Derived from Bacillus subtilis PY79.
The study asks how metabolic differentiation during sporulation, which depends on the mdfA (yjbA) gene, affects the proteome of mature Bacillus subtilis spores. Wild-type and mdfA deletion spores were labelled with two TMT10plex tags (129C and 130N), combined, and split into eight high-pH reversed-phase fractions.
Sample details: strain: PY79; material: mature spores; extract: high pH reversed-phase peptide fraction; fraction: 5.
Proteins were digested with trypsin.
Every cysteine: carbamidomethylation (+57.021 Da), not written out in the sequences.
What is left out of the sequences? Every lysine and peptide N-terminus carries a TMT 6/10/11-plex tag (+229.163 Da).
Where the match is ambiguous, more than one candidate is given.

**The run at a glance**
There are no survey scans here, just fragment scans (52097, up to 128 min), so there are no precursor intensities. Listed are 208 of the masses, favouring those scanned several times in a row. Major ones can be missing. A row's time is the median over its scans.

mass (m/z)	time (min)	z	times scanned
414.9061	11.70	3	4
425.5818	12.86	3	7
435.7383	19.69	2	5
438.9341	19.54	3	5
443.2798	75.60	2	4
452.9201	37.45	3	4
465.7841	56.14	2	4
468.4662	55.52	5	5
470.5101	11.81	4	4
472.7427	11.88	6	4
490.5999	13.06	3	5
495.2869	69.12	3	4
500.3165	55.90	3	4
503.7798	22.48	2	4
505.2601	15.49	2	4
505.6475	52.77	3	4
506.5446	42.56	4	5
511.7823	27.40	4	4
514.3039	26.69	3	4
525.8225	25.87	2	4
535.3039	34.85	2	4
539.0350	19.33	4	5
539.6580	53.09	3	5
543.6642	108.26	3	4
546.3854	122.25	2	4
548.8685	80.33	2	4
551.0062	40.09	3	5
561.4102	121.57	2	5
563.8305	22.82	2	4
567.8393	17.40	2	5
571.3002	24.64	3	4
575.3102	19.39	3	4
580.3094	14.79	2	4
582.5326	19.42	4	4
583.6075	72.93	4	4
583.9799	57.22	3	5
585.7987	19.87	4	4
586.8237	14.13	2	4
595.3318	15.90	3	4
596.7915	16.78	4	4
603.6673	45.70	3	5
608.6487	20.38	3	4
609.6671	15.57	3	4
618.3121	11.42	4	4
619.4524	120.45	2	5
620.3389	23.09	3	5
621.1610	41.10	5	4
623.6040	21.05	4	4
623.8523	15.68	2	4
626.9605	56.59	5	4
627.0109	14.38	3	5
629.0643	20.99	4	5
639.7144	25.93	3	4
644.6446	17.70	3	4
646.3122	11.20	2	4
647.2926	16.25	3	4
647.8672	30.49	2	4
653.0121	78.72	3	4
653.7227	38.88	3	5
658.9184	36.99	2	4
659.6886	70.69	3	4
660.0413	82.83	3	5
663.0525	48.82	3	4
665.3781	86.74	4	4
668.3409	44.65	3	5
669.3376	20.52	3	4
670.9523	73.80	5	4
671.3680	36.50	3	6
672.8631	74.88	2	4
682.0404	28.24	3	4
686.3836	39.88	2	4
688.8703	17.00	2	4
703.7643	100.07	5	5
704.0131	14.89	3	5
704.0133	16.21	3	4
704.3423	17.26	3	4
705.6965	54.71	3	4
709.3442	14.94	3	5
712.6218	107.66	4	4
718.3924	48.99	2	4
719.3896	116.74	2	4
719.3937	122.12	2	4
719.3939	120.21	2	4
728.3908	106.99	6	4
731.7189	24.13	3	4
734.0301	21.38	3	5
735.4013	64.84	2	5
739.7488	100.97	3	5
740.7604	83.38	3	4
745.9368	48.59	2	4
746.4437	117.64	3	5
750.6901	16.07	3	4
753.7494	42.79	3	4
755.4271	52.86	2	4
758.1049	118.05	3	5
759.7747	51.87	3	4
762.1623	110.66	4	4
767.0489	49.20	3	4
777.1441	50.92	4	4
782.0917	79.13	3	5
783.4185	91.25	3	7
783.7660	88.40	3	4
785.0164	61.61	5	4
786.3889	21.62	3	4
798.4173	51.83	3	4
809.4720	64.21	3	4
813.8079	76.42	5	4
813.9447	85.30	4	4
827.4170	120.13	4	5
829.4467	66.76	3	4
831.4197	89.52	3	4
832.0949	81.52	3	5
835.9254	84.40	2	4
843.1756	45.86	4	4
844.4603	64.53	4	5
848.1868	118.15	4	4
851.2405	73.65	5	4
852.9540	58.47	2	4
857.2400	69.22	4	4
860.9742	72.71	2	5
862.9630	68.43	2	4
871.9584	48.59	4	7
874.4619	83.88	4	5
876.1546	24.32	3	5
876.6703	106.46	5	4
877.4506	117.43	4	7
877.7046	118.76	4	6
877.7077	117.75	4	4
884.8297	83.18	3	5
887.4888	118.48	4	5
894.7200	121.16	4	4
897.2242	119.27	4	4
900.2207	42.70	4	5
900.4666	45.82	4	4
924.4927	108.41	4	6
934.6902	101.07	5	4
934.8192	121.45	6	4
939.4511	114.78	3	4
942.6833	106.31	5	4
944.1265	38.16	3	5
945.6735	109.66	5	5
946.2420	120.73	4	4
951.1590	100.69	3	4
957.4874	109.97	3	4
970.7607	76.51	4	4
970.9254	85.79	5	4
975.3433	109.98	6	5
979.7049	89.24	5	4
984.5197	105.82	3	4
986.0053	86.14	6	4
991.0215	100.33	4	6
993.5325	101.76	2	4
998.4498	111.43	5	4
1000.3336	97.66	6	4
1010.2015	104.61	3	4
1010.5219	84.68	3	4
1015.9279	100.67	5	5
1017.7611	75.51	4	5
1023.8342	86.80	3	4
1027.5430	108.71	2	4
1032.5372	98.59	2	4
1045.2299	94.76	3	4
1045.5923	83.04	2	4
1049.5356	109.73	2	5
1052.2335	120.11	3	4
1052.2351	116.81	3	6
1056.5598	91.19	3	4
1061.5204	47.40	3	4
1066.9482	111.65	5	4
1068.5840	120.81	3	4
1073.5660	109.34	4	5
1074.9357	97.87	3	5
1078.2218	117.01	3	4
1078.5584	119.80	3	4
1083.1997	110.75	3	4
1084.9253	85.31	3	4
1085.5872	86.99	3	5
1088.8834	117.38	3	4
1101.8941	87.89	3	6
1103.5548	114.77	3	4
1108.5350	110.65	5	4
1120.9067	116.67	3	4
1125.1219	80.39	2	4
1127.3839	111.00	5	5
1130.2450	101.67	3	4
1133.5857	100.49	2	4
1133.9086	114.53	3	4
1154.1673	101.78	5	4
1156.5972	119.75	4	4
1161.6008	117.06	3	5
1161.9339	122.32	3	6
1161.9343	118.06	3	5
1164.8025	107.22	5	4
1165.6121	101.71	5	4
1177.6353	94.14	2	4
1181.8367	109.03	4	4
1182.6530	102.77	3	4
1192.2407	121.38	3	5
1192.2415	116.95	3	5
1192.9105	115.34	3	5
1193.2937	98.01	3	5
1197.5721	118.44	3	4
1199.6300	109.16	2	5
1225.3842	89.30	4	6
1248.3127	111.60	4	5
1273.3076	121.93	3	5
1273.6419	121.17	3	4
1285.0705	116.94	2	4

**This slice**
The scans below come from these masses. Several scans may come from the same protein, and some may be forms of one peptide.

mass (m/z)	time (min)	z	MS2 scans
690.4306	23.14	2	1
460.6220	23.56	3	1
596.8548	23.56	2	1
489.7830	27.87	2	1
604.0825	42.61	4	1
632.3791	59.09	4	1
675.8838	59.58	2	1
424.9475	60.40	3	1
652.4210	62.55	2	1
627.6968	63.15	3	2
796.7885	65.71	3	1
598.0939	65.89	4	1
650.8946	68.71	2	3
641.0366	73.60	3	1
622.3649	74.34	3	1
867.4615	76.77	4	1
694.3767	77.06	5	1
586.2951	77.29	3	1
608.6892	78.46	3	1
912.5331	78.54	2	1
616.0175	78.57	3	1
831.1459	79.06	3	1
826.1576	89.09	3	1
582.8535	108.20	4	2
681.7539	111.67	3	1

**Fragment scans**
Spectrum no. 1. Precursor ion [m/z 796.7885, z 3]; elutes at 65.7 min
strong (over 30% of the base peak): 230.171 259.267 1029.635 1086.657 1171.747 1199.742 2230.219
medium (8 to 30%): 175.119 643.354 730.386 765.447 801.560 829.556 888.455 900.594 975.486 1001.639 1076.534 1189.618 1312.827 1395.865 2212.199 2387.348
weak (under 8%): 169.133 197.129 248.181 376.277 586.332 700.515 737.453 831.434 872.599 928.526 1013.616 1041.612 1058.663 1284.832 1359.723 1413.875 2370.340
Peptide call: LKEAEGLLTSGTSGPSINR (almost certain)
Labelled peaks:
175.119  y1
586.332  y5
643.354  y6
730.386  y7
831.434  y8
888.455  y9
975.486  y10
1076.534  y11
1189.618  y12
1359.723  y14
700.515  b2
829.556  b3
900.594  b4
1029.635  b5
1086.657  b6
1199.742  b7
1312.827  b8
1413.875  b9
1395.865  b9-H2O
801.560  a3
872.599  a4
1001.639  a5
1058.663  a6
1171.747  a7
1284.832  a8
230.171  cleaved tag

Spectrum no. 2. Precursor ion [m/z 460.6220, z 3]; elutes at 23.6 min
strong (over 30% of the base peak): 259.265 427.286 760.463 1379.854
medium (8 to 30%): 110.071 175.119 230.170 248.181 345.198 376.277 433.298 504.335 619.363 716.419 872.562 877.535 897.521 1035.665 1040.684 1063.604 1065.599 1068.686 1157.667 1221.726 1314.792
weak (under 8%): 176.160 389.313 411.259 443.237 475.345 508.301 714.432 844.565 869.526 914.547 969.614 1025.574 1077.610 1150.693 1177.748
Peptide call: DGLKPVHR (almost certain)
Labelled peaks:
175.119  y1
508.301  y4
1035.665  y7
345.198  b1
872.562  b4
969.614  b5
1068.686  b6
844.565  a4
1040.684  a6
1379.854  parent
110.071  H immonium
230.170  cleaved tag

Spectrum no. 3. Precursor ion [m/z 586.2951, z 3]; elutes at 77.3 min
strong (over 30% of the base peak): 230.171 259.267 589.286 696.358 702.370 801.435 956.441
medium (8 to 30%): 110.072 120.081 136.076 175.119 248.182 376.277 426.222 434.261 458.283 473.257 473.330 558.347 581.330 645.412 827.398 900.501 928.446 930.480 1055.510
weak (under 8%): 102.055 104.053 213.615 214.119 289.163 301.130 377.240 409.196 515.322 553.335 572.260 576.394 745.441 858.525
Peptide call: FGFDMEVLYHNR (almost certain)
Labelled peaks:
175.119  y1
289.163  y2
426.222  y3
213.615  y3^2
589.286  y4
702.370  y5
801.435  y6
930.480  y7
377.240  b1
434.261  b2
581.330  b3
696.358  b4
827.398  b5
956.441  b6
1055.510  b7
409.196  y3-NH3
572.260  y4-NH3
553.335  a3
928.446  a6
301.130  internal YH
102.055  E immonium
104.053  M immonium
110.072  H immonium
120.081  F immonium
136.076  Y immonium
230.171  cleaved tag

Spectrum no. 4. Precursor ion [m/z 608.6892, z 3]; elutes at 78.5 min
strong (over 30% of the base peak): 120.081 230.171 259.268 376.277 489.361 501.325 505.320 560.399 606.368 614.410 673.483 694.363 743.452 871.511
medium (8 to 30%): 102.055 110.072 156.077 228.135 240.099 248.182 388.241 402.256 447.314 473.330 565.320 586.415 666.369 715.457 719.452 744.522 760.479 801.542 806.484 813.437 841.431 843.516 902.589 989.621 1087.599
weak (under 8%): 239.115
Peptide call: TGLIEQFSLTEK (almost certain)
Labelled peaks:
376.277  y1
505.320  y2
606.368  y3
719.452  y4
806.484  y5
388.241  b2
501.325  b3
614.410  b4
743.452  b5
871.511  b6
1087.599  b8-H2O
473.330  a3
586.415  a4
715.457  a5
843.516  a6
102.055  E immonium
120.081  F immonium
230.171  cleaved tag

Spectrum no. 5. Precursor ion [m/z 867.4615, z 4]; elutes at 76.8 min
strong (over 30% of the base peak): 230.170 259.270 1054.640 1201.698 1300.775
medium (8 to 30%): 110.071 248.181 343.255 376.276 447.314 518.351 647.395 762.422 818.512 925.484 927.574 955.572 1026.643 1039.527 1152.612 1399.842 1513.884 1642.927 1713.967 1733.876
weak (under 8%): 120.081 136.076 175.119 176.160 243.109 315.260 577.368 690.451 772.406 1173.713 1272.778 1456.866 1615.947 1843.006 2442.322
Peptide call: LPHLQHVFVVGGEAESGTNIINYDEAAK (almost certain)
Labelled peaks:
376.276  y1
447.314  y2
518.351  y3
647.395  y4
762.422  y5
925.484  y6
1039.527  y7
1152.612  y8
343.255  b1
577.368  b3
690.451  b4
818.512  b5
955.572  b6
1054.640  b7
1201.698  b8
1300.775  b9
1399.842  b10
1456.866  b11
1513.884  b12
1642.927  b13
1713.967  b14
1843.006  b15
315.260  a1
927.574  a6
1026.643  a7
1173.713  a8
1272.778  a9
110.071  H immonium
120.081  F immonium
136.076  Y immonium
230.170  cleaved tag

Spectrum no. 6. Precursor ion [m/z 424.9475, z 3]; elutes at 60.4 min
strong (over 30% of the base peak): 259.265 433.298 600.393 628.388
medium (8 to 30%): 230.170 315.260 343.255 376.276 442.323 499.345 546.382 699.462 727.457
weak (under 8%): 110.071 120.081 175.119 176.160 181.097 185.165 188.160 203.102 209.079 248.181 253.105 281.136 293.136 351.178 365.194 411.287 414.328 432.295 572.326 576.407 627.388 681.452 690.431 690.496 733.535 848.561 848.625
Peptide call: IVGEVIGK (almost certain)
Labelled peaks:
376.276  y1
433.298  y2
546.382  y3
343.255  b1
442.323  b2
499.345  b3
628.388  b4
727.457  b5
315.260  a1
414.328  a2
600.393  a4
699.462  a5
230.170  cleaved tag

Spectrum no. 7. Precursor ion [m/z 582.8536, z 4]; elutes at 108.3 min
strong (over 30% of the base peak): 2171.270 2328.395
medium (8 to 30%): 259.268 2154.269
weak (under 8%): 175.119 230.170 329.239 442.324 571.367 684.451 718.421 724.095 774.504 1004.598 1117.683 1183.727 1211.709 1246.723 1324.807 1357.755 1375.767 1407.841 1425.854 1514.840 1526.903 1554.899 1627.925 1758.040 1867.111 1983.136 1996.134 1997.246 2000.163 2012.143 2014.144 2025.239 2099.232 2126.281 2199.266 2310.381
Peptide call: VLEIIREELTEIKER (almost certain)
Labelled peaks:
175.119  y1
774.504  y4
1004.598  y6
1117.683  y7
1246.723  y8
1375.767  y9
1758.040  y12
2000.163  y14
329.239  b1
442.324  b2
571.367  b3
684.451  b4
1324.807  b9
1425.854  b10
1554.899  b11
2025.239  b13
2154.269  b14
1357.755  y9-H2O
1514.840  y10-NH3
1627.925  y11-NH3
1983.136  y14-NH3
1407.841  b10-H2O
1526.903  a11
1997.246  a13
2126.281  a14
2328.395  parent
230.170  cleaved tag

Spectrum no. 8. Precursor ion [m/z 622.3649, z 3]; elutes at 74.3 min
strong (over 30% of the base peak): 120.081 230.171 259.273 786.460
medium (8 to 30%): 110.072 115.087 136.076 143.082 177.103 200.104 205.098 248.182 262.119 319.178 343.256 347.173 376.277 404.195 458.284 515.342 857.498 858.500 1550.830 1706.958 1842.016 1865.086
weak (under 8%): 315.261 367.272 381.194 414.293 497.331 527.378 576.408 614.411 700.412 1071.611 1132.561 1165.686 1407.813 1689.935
Peptide call: LDIEWMDKK (highly likely)
Labelled peaks:
376.277  y1
367.272  y2^2
1165.686  y5
1407.813  y7
343.256  b1
458.284  b2
700.412  b4
1132.561  b7
315.261  a1
1865.086  parent
230.171  cleaved tag
Probable co-eluting peptide: IATVGDAVNYIQNQQ, 3+, precursor 621.66. Ions: b2 414.293, b3 515.342, b4 614.411, b6 786.460, b7 857.498

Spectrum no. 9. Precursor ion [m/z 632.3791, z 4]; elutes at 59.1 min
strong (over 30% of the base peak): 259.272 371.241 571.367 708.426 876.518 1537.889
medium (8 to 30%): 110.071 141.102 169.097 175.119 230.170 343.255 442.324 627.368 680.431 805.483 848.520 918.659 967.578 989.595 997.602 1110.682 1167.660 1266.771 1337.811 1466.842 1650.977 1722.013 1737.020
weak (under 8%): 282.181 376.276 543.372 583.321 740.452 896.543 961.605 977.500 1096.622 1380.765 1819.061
Peptide call: LVEHPAIAEAGVIGKPDPVR (highly likely)
Labelled peaks:
175.119  y1
371.241  y3
583.321  y5
997.602  y7
1110.682  y8
1266.771  y10
1337.811  y11
1466.842  y12
1537.889  y13
1650.977  y14
1722.013  y15
1819.061  y16
343.255  b1
442.324  b2
571.367  b3
708.426  b4
805.483  b5
876.518  b6
989.595  b7
543.372  a3
680.431  a4
848.520  a6
961.605  a7
141.102  internal PA-CO
169.097  internal PA
282.181  internal PAI
627.368  internal GKPD
110.071  H immonium
230.170  cleaved tag

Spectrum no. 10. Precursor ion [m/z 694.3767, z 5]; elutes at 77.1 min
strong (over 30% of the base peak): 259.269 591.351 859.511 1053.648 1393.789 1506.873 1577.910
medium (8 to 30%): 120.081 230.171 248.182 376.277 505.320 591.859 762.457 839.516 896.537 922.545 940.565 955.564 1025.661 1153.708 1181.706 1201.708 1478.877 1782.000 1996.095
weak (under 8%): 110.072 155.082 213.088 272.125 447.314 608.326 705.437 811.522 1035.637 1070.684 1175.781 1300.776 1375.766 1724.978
Peptide call: LPHLQHVFVVGGEAESGTNIINYDEAAK at M+1 (about even)
Labelled peaks:
376.277  y1
447.314  y2
955.564  b6
1201.708  b8
1300.776  b9
110.072  H immonium
120.081  F immonium
230.171  cleaved tag

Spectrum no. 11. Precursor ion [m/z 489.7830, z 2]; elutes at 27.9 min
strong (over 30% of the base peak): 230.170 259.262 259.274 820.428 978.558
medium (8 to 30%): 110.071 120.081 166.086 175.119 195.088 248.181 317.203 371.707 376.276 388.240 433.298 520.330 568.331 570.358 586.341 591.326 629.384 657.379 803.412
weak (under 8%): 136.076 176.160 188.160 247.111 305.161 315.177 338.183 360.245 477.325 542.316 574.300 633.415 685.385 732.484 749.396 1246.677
Peptide call: SAPTAFR (almost certain)
Labelled peaks:
175.119  y1
591.326  y5
317.203  b1
388.240  b2
586.341  b4
657.379  b5
305.161  y2-NH3
574.300  y5-NH3
568.331  b4-H2O
360.245  a2
629.384  a5
978.558  parent
120.081  F immonium
230.170  cleaved tag

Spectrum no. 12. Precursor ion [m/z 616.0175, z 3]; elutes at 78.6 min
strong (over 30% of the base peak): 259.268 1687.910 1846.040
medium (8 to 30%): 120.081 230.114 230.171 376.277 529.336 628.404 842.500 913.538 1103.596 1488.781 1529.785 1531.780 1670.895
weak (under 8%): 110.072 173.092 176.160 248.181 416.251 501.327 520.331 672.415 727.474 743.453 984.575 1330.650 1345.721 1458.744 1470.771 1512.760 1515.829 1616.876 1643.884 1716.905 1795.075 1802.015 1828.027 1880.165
Peptide call: none found

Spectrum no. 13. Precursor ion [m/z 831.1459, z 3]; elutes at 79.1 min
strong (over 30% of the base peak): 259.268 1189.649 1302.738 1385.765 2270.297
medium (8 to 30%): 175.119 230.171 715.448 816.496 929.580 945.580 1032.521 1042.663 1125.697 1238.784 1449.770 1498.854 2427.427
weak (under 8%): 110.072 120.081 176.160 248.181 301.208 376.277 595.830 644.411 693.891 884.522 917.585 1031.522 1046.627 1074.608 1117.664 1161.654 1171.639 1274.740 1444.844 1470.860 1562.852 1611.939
Peptide call: ATKGEEDLM(+15.99)IITASGVLIR (almost certain)
Labelled peaks:
175.119  y1
644.411  y6
715.448  y7
816.496  y8
929.580  y9
1042.663  y10
301.208  b1
945.580  b5
1189.649  b7
1302.738  b8
1449.770  b9
1562.852  b10
1125.697  y11-CH4SO
1238.784  y12-CH4SO
1171.639  b7-H2O
1385.765  b9-CH4SO
1498.854  b10-CH4SO
1611.939  b11-CH4SO
917.585  a5
1161.654  a7
1274.740  a8
230.171  cleaved tag

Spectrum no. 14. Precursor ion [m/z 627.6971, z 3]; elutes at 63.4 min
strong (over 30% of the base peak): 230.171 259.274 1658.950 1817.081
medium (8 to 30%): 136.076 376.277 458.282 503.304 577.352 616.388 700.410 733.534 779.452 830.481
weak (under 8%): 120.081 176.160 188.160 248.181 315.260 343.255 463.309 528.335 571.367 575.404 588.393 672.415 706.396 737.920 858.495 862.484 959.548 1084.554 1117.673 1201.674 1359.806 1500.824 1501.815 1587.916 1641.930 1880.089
Against scan 8, the neutral mass is about 16.00 Da heavier. Recurring here: scan 8's b1, b2, b4 and y1.
Peptide call: LDIEWM(+15.99)DKK (almost certain)
Labelled peaks:
376.277  y1
733.534  y2
343.255  b1
458.282  b2
571.367  b3
700.410  b4
1117.673  y5-CH4SO
1359.806  y7-CH4SO
1084.554  b7-CH4SO
315.260  a1
672.415  a4
230.171  cleaved tag
Probable co-eluting peptide: TATIYM(+15.99)TFENSK, 3+, precursor 627.33. Ions: y2 463.309, b3 503.304, y3 577.352, b4 616.388, y4 706.396, b5 779.452

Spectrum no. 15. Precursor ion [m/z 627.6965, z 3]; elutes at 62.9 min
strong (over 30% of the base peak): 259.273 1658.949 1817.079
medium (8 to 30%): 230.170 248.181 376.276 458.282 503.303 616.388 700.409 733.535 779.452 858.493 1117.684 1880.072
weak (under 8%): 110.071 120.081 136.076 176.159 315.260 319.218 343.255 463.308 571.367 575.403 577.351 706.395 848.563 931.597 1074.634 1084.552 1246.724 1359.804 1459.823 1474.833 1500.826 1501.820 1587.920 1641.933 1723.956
Same precursor as scan 14. Recurring here: scan 14's b1, b2, b3, b4, y1 and y2.
Peptide call: LDIEWM(+15.99)DKK (highly likely)
Labelled peaks:
376.276  y1
733.535  y2
848.563  y3
343.255  b1
458.282  b2
571.367  b3
700.409  b4
931.597  y4-CH4SO
1117.684  y5-CH4SO
1246.724  y6-CH4SO
1359.804  y7-CH4SO
1474.833  y8-CH4SO
1084.552  b7-CH4SO
315.260  a1
230.170  cleaved tag
Probable co-eluting peptide: TATIYM(+15.99)TFENSK, 3+, precursor 627.34. Ions: y2 463.308, b3 503.303, y3 577.351, b4 616.388, y4 706.395, b5 779.452

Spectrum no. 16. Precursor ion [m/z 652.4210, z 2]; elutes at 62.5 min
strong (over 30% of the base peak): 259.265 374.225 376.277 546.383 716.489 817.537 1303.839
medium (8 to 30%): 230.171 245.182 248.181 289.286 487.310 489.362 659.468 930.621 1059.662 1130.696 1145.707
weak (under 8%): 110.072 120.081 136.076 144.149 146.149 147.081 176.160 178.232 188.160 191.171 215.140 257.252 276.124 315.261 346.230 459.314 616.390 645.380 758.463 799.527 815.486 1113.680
Peptide call: GSITIRAK (less likely)
Labelled peaks:
376.277  y1
716.489  y4
817.537  y5
930.621  y6
374.225  b2
487.310  b3
799.527  y5-H2O
346.230  a2
459.314  a3
1303.839  parent
230.171  cleaved tag

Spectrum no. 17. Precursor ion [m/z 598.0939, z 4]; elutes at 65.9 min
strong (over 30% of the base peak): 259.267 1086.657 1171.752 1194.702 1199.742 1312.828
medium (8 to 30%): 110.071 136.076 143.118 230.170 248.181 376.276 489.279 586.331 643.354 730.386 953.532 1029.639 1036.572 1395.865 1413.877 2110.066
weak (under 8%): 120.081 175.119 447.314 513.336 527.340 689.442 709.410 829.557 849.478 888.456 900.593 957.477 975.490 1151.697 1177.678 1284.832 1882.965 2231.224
Peptide call: LKEAEGLLTSGTSGPSINR at M+1 (almost certain)
Labelled peaks:
175.119  y1
489.279  y4
586.331  y5
643.354  y6
730.386  y7
888.456  y9
975.490  y10
829.557  b3
900.593  b4
1029.639  b5
1086.657  b6
1199.742  b7
1312.828  b8
1413.877  b9
957.477  y10-H2O
1395.865  b9-H2O
1171.752  a7
1284.832  a8
230.170  cleaved tag

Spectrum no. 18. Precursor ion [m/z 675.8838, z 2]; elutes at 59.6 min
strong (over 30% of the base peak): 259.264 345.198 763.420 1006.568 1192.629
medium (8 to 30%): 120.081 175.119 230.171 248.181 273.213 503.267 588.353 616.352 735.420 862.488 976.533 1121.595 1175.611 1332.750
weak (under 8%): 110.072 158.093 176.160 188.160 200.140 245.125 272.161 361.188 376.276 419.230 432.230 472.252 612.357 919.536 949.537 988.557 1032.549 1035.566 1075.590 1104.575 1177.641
Peptide call: DSAIFVNISR (almost certain)
Labelled peaks:
175.119  y1
588.353  y5
735.420  y6
919.536  y8
1006.568  y9
345.198  b1
432.230  b2
503.267  b3
616.352  b4
763.420  b5
862.488  b6
976.533  b7
158.093  y1-NH3
245.125  y2-NH3
472.252  y4-NH3
988.557  y9-H2O
272.161  internal SAI
361.188  internal FVN
419.230  internal SAIF
120.081  F immonium
230.171  cleaved tag

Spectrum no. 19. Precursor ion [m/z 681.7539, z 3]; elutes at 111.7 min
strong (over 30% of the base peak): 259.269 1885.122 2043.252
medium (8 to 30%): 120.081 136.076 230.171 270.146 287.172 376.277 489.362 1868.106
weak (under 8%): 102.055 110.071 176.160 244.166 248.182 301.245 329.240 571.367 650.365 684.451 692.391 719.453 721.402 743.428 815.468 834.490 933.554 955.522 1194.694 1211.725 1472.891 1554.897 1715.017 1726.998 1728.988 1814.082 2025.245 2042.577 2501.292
Compared with scan 7, the neutral mass is about 285.15 Da lighter. Recurring here: scan 7's b1, b3, b4 and b11. Shifted by that mass: that scan's y4 to 489.362 (y2 here), y6 to 719.453 (y4 here), y12 to 1472.891 (y10 here), y14 to 1715.017 (y12 here).
Peptide call: VLEIIREELTEIK (almost certain)
Labelled peaks:
376.277  y1
489.362  y2
719.453  y4
1472.891  y10
1715.017  y12
329.240  b1
571.367  b3
684.451  b4
1211.725  b8
1554.897  b11
834.490  b12^2
1194.694  b8-NH3
301.245  a1
2043.252  parent
102.055  E immonium
230.171  cleaved tag

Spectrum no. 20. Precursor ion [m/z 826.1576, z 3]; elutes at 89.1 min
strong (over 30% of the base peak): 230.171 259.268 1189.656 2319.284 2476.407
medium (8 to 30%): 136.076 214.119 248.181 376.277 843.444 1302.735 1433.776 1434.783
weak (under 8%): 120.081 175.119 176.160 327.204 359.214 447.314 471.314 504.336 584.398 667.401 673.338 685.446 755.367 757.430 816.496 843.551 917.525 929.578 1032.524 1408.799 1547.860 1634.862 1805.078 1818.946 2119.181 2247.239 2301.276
Peptide call: ATKGEEDLMIITASGVLIR at M+1 (more likely than not)
Labelled peaks:
175.119  y1
816.496  y8
929.578  y9
1189.656  b7
1302.735  b8
1433.776  b9
230.171  cleaved tag
1434.783  b9 isotope

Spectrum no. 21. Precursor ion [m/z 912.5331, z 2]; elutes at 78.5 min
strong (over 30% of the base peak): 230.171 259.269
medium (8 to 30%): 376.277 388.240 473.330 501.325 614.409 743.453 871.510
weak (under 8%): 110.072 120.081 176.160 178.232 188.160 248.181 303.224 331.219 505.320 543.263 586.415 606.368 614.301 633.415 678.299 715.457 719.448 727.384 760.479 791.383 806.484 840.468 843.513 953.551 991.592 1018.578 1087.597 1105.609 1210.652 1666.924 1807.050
The same neutral mass as scan 4, at another charge and at about the same time. The peaks in common include that scan's b4, b5, b6, y1, y2, y3, y4 and y5.
Peptide call: TGLIEQFSLTEK (almost certain)
Labelled peaks:
376.277  y1
505.320  y2
606.368  y3
719.448  y4
806.484  y5
953.551  y6
1210.652  y8
331.219  b1
388.240  b2
501.325  b3
614.409  b4
743.453  b5
871.510  b6
1018.578  b7
1105.609  b8
1087.597  b8-H2O
303.224  a1
473.330  a3
586.415  a4
715.457  a5
843.513  a6
120.081  F immonium
230.171  cleaved tag

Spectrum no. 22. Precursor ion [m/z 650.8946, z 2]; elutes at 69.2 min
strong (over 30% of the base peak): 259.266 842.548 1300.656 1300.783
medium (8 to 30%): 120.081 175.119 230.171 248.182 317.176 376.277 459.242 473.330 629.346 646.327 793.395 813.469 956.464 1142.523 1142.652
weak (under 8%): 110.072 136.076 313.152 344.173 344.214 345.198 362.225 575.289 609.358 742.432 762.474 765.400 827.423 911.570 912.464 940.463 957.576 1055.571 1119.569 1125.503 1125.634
Peptide call: NN(+0.98)GLIALSLR (almost certain)
Labelled peaks:
175.119  y1
842.548  y8
957.576  y9
344.214  b1
459.242  b2
629.346  b4
742.432  b5
813.469  b6
1300.783  parent
230.171  cleaved tag

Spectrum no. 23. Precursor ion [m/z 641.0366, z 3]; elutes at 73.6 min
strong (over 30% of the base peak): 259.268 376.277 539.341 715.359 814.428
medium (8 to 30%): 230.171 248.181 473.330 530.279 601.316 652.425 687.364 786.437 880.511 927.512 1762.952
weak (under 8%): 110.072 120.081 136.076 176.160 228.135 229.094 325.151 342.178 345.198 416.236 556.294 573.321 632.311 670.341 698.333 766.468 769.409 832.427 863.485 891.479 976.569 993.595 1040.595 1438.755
Peptide call: DANANVILNNLYK at M+1 (almost certain)
Labelled peaks:
376.277  y1
539.341  y2
652.425  y3
766.468  y4
880.511  y5
993.595  y6
345.198  b1
416.236  b2
530.279  b3
601.316  b4
715.359  b5
814.428  b6
927.512  b7
1040.595  b8
863.485  y5-NH3
976.569  y6-NH3
698.333  b5-NH3
573.321  a4
687.364  a5
786.437  a6
228.135  internal LN
229.094  internal NN
342.178  internal LNN
136.076  Y immonium
230.171  cleaved tag

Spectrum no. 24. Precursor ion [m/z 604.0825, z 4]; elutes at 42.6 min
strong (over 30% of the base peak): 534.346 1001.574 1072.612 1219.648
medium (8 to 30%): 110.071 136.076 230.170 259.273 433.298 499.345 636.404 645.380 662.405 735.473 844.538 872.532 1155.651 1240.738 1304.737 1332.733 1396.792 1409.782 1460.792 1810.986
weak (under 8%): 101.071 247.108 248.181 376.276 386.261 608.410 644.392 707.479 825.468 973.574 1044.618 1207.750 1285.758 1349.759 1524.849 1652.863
Peptide call: GVLHVHEAM(+15.99)IQQYQTGK (almost certain)
Labelled peaks:
376.276  y1
433.298  y2
534.346  y3
662.405  y4
825.468  y5
386.261  b2
499.345  b3
636.404  b4
735.473  b5
872.532  b6
1001.574  b7
1072.612  b8
1219.648  b9
1332.733  b10
1460.792  b11
644.392  y4-H2O
645.380  y4-NH3
1155.651  b9-CH4SO
1396.792  b11-CH4SO
1524.849  b12-CH4SO
608.410  a4
707.479  a5
844.538  a6
973.574  a7
1044.618  a8
1304.737  a10
101.071  Q immonium
110.071  H immonium
136.076  Y immonium
230.170  cleaved tag

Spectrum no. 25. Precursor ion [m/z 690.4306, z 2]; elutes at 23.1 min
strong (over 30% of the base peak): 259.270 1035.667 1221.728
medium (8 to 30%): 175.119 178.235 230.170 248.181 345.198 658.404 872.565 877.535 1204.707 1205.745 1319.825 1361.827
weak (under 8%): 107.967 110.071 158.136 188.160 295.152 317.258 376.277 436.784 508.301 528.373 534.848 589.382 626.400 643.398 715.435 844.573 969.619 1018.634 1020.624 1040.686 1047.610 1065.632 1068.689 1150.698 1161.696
The same neutral mass as scan 2, at another charge and at about the same time. Recurring here: scan 2's b1, b4, b5, b6, y1, y4 and y7.
Peptide call: DGLKPVHR (almost certain)
Labelled peaks:
175.119  y1
508.301  y4
1035.667  y7
345.198  b1
872.565  b4
436.784  b4^2
969.619  b5
1068.689  b6
534.848  b6^2
1205.745  b7
295.152  y2-NH3
1018.634  y7-NH3
844.573  a4
1040.686  a6
528.373  internal GLK
110.071  H immonium
230.170  cleaved tag

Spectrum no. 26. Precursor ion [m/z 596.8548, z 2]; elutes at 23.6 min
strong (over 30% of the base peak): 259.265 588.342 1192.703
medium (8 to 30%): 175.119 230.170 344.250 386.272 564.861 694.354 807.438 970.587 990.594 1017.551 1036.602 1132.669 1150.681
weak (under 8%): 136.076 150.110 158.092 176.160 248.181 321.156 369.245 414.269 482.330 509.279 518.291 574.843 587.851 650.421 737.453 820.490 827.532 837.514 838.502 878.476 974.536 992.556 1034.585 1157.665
Peptide call: RLPASTYR (highly likely)
Labelled peaks:
175.119  y1
694.354  y6
807.438  y7
386.272  b1
158.092  y1-NH3
321.156  y2-NH3
482.330  b2-NH3
650.421  b4-NH3
737.453  b5-NH3
837.514  b6-H2O
838.502  b6-NH3
587.851  parent-H2O^2
588.342  parent-NH3^2
1192.703  parent
136.076  Y immonium
230.170  cleaved tag

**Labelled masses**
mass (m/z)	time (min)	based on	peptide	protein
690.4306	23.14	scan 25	DGLKPVHR	gyrA
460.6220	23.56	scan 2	DGLKPVHR	gyrA
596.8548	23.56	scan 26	RLPASTYR	gyrA
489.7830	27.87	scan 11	SAPTAFR	acsA
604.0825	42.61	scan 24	GVLHVHEAM(+15.99)IQQYQTGK	acsA
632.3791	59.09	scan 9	LVEHPAIAEAGVIGKPDPVR	acsA
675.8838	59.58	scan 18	DSAIFVNISR	yvcT (or a close relative)
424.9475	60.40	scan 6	IVGEVIGK	gyrA
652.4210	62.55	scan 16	GSITIRAK (only a guess)	gyrA, if the peptide is right
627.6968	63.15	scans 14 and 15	LDIEWM(+15.99)DKK	acsA
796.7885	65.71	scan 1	LKEAEGLLTSGTSGPSINR	yvcT
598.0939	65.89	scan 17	LKEAEGLLTSGTSGPSINR at M+1	yvcT
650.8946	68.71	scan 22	NN(+0.98)GLIALSLR	gyrA
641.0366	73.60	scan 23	DANANVILNNLYK at M+1	gyrA
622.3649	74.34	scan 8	LDIEWMDKK	acsA
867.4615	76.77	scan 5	LPHLQHVFVVGGEAESGTNIINYDEAAK	acsA
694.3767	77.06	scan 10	LPHLQHVFVVGGEAESGTNIINYDEAAK at M+1 (uncertain)	acsA, if the peptide is right
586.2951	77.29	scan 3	FGFDMEVLYHNR	yvcT
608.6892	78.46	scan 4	TGLIEQFSLTEK	gyrA
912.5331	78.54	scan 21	TGLIEQFSLTEK	gyrA
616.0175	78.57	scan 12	unknown	-
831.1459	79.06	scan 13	ATKGEEDLM(+15.99)IITASGVLIR	gyrA
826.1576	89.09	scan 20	ATKGEEDLMIITASGVLIR at M+1 (uncertain)	gyrA, if the peptide is right
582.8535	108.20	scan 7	VLEIIREELTEIKER	gyrA
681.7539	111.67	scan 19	VLEIIREELTEIK	gyrA

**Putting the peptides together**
- Scans 1, 3, 17 and 18: 3 peptides of Probable 2-ketogluconate reductase (yvcT, O32264). These scans cover residues 43-61, 169-180 and 231-240 of its 325 residues. 1 of the peptides could also come from a close relative.
- Scans 2, 4, 6, 7, 13, 19, 21, 22, 23, 25 and 26: 9 peptides of DNA gyrase subunit A (gyrA, P05653). These scans cover residues 40-47, 70-77, 310-322, 408-419, 464-478, 518-525, 635-644 and 755-773 of its 821 residues. Scans 16 and 20 may belong here too.
- Scans 5, 8, 9, 11, 14, 15 and 24: 5 peptides of Acetyl-coenzyme A synthetase (acsA, P39062). These scans cover residues 165-192, 198-206, 223-239, 302-308 and 476-495 of its 572 residues. Scan 10 may belong here too.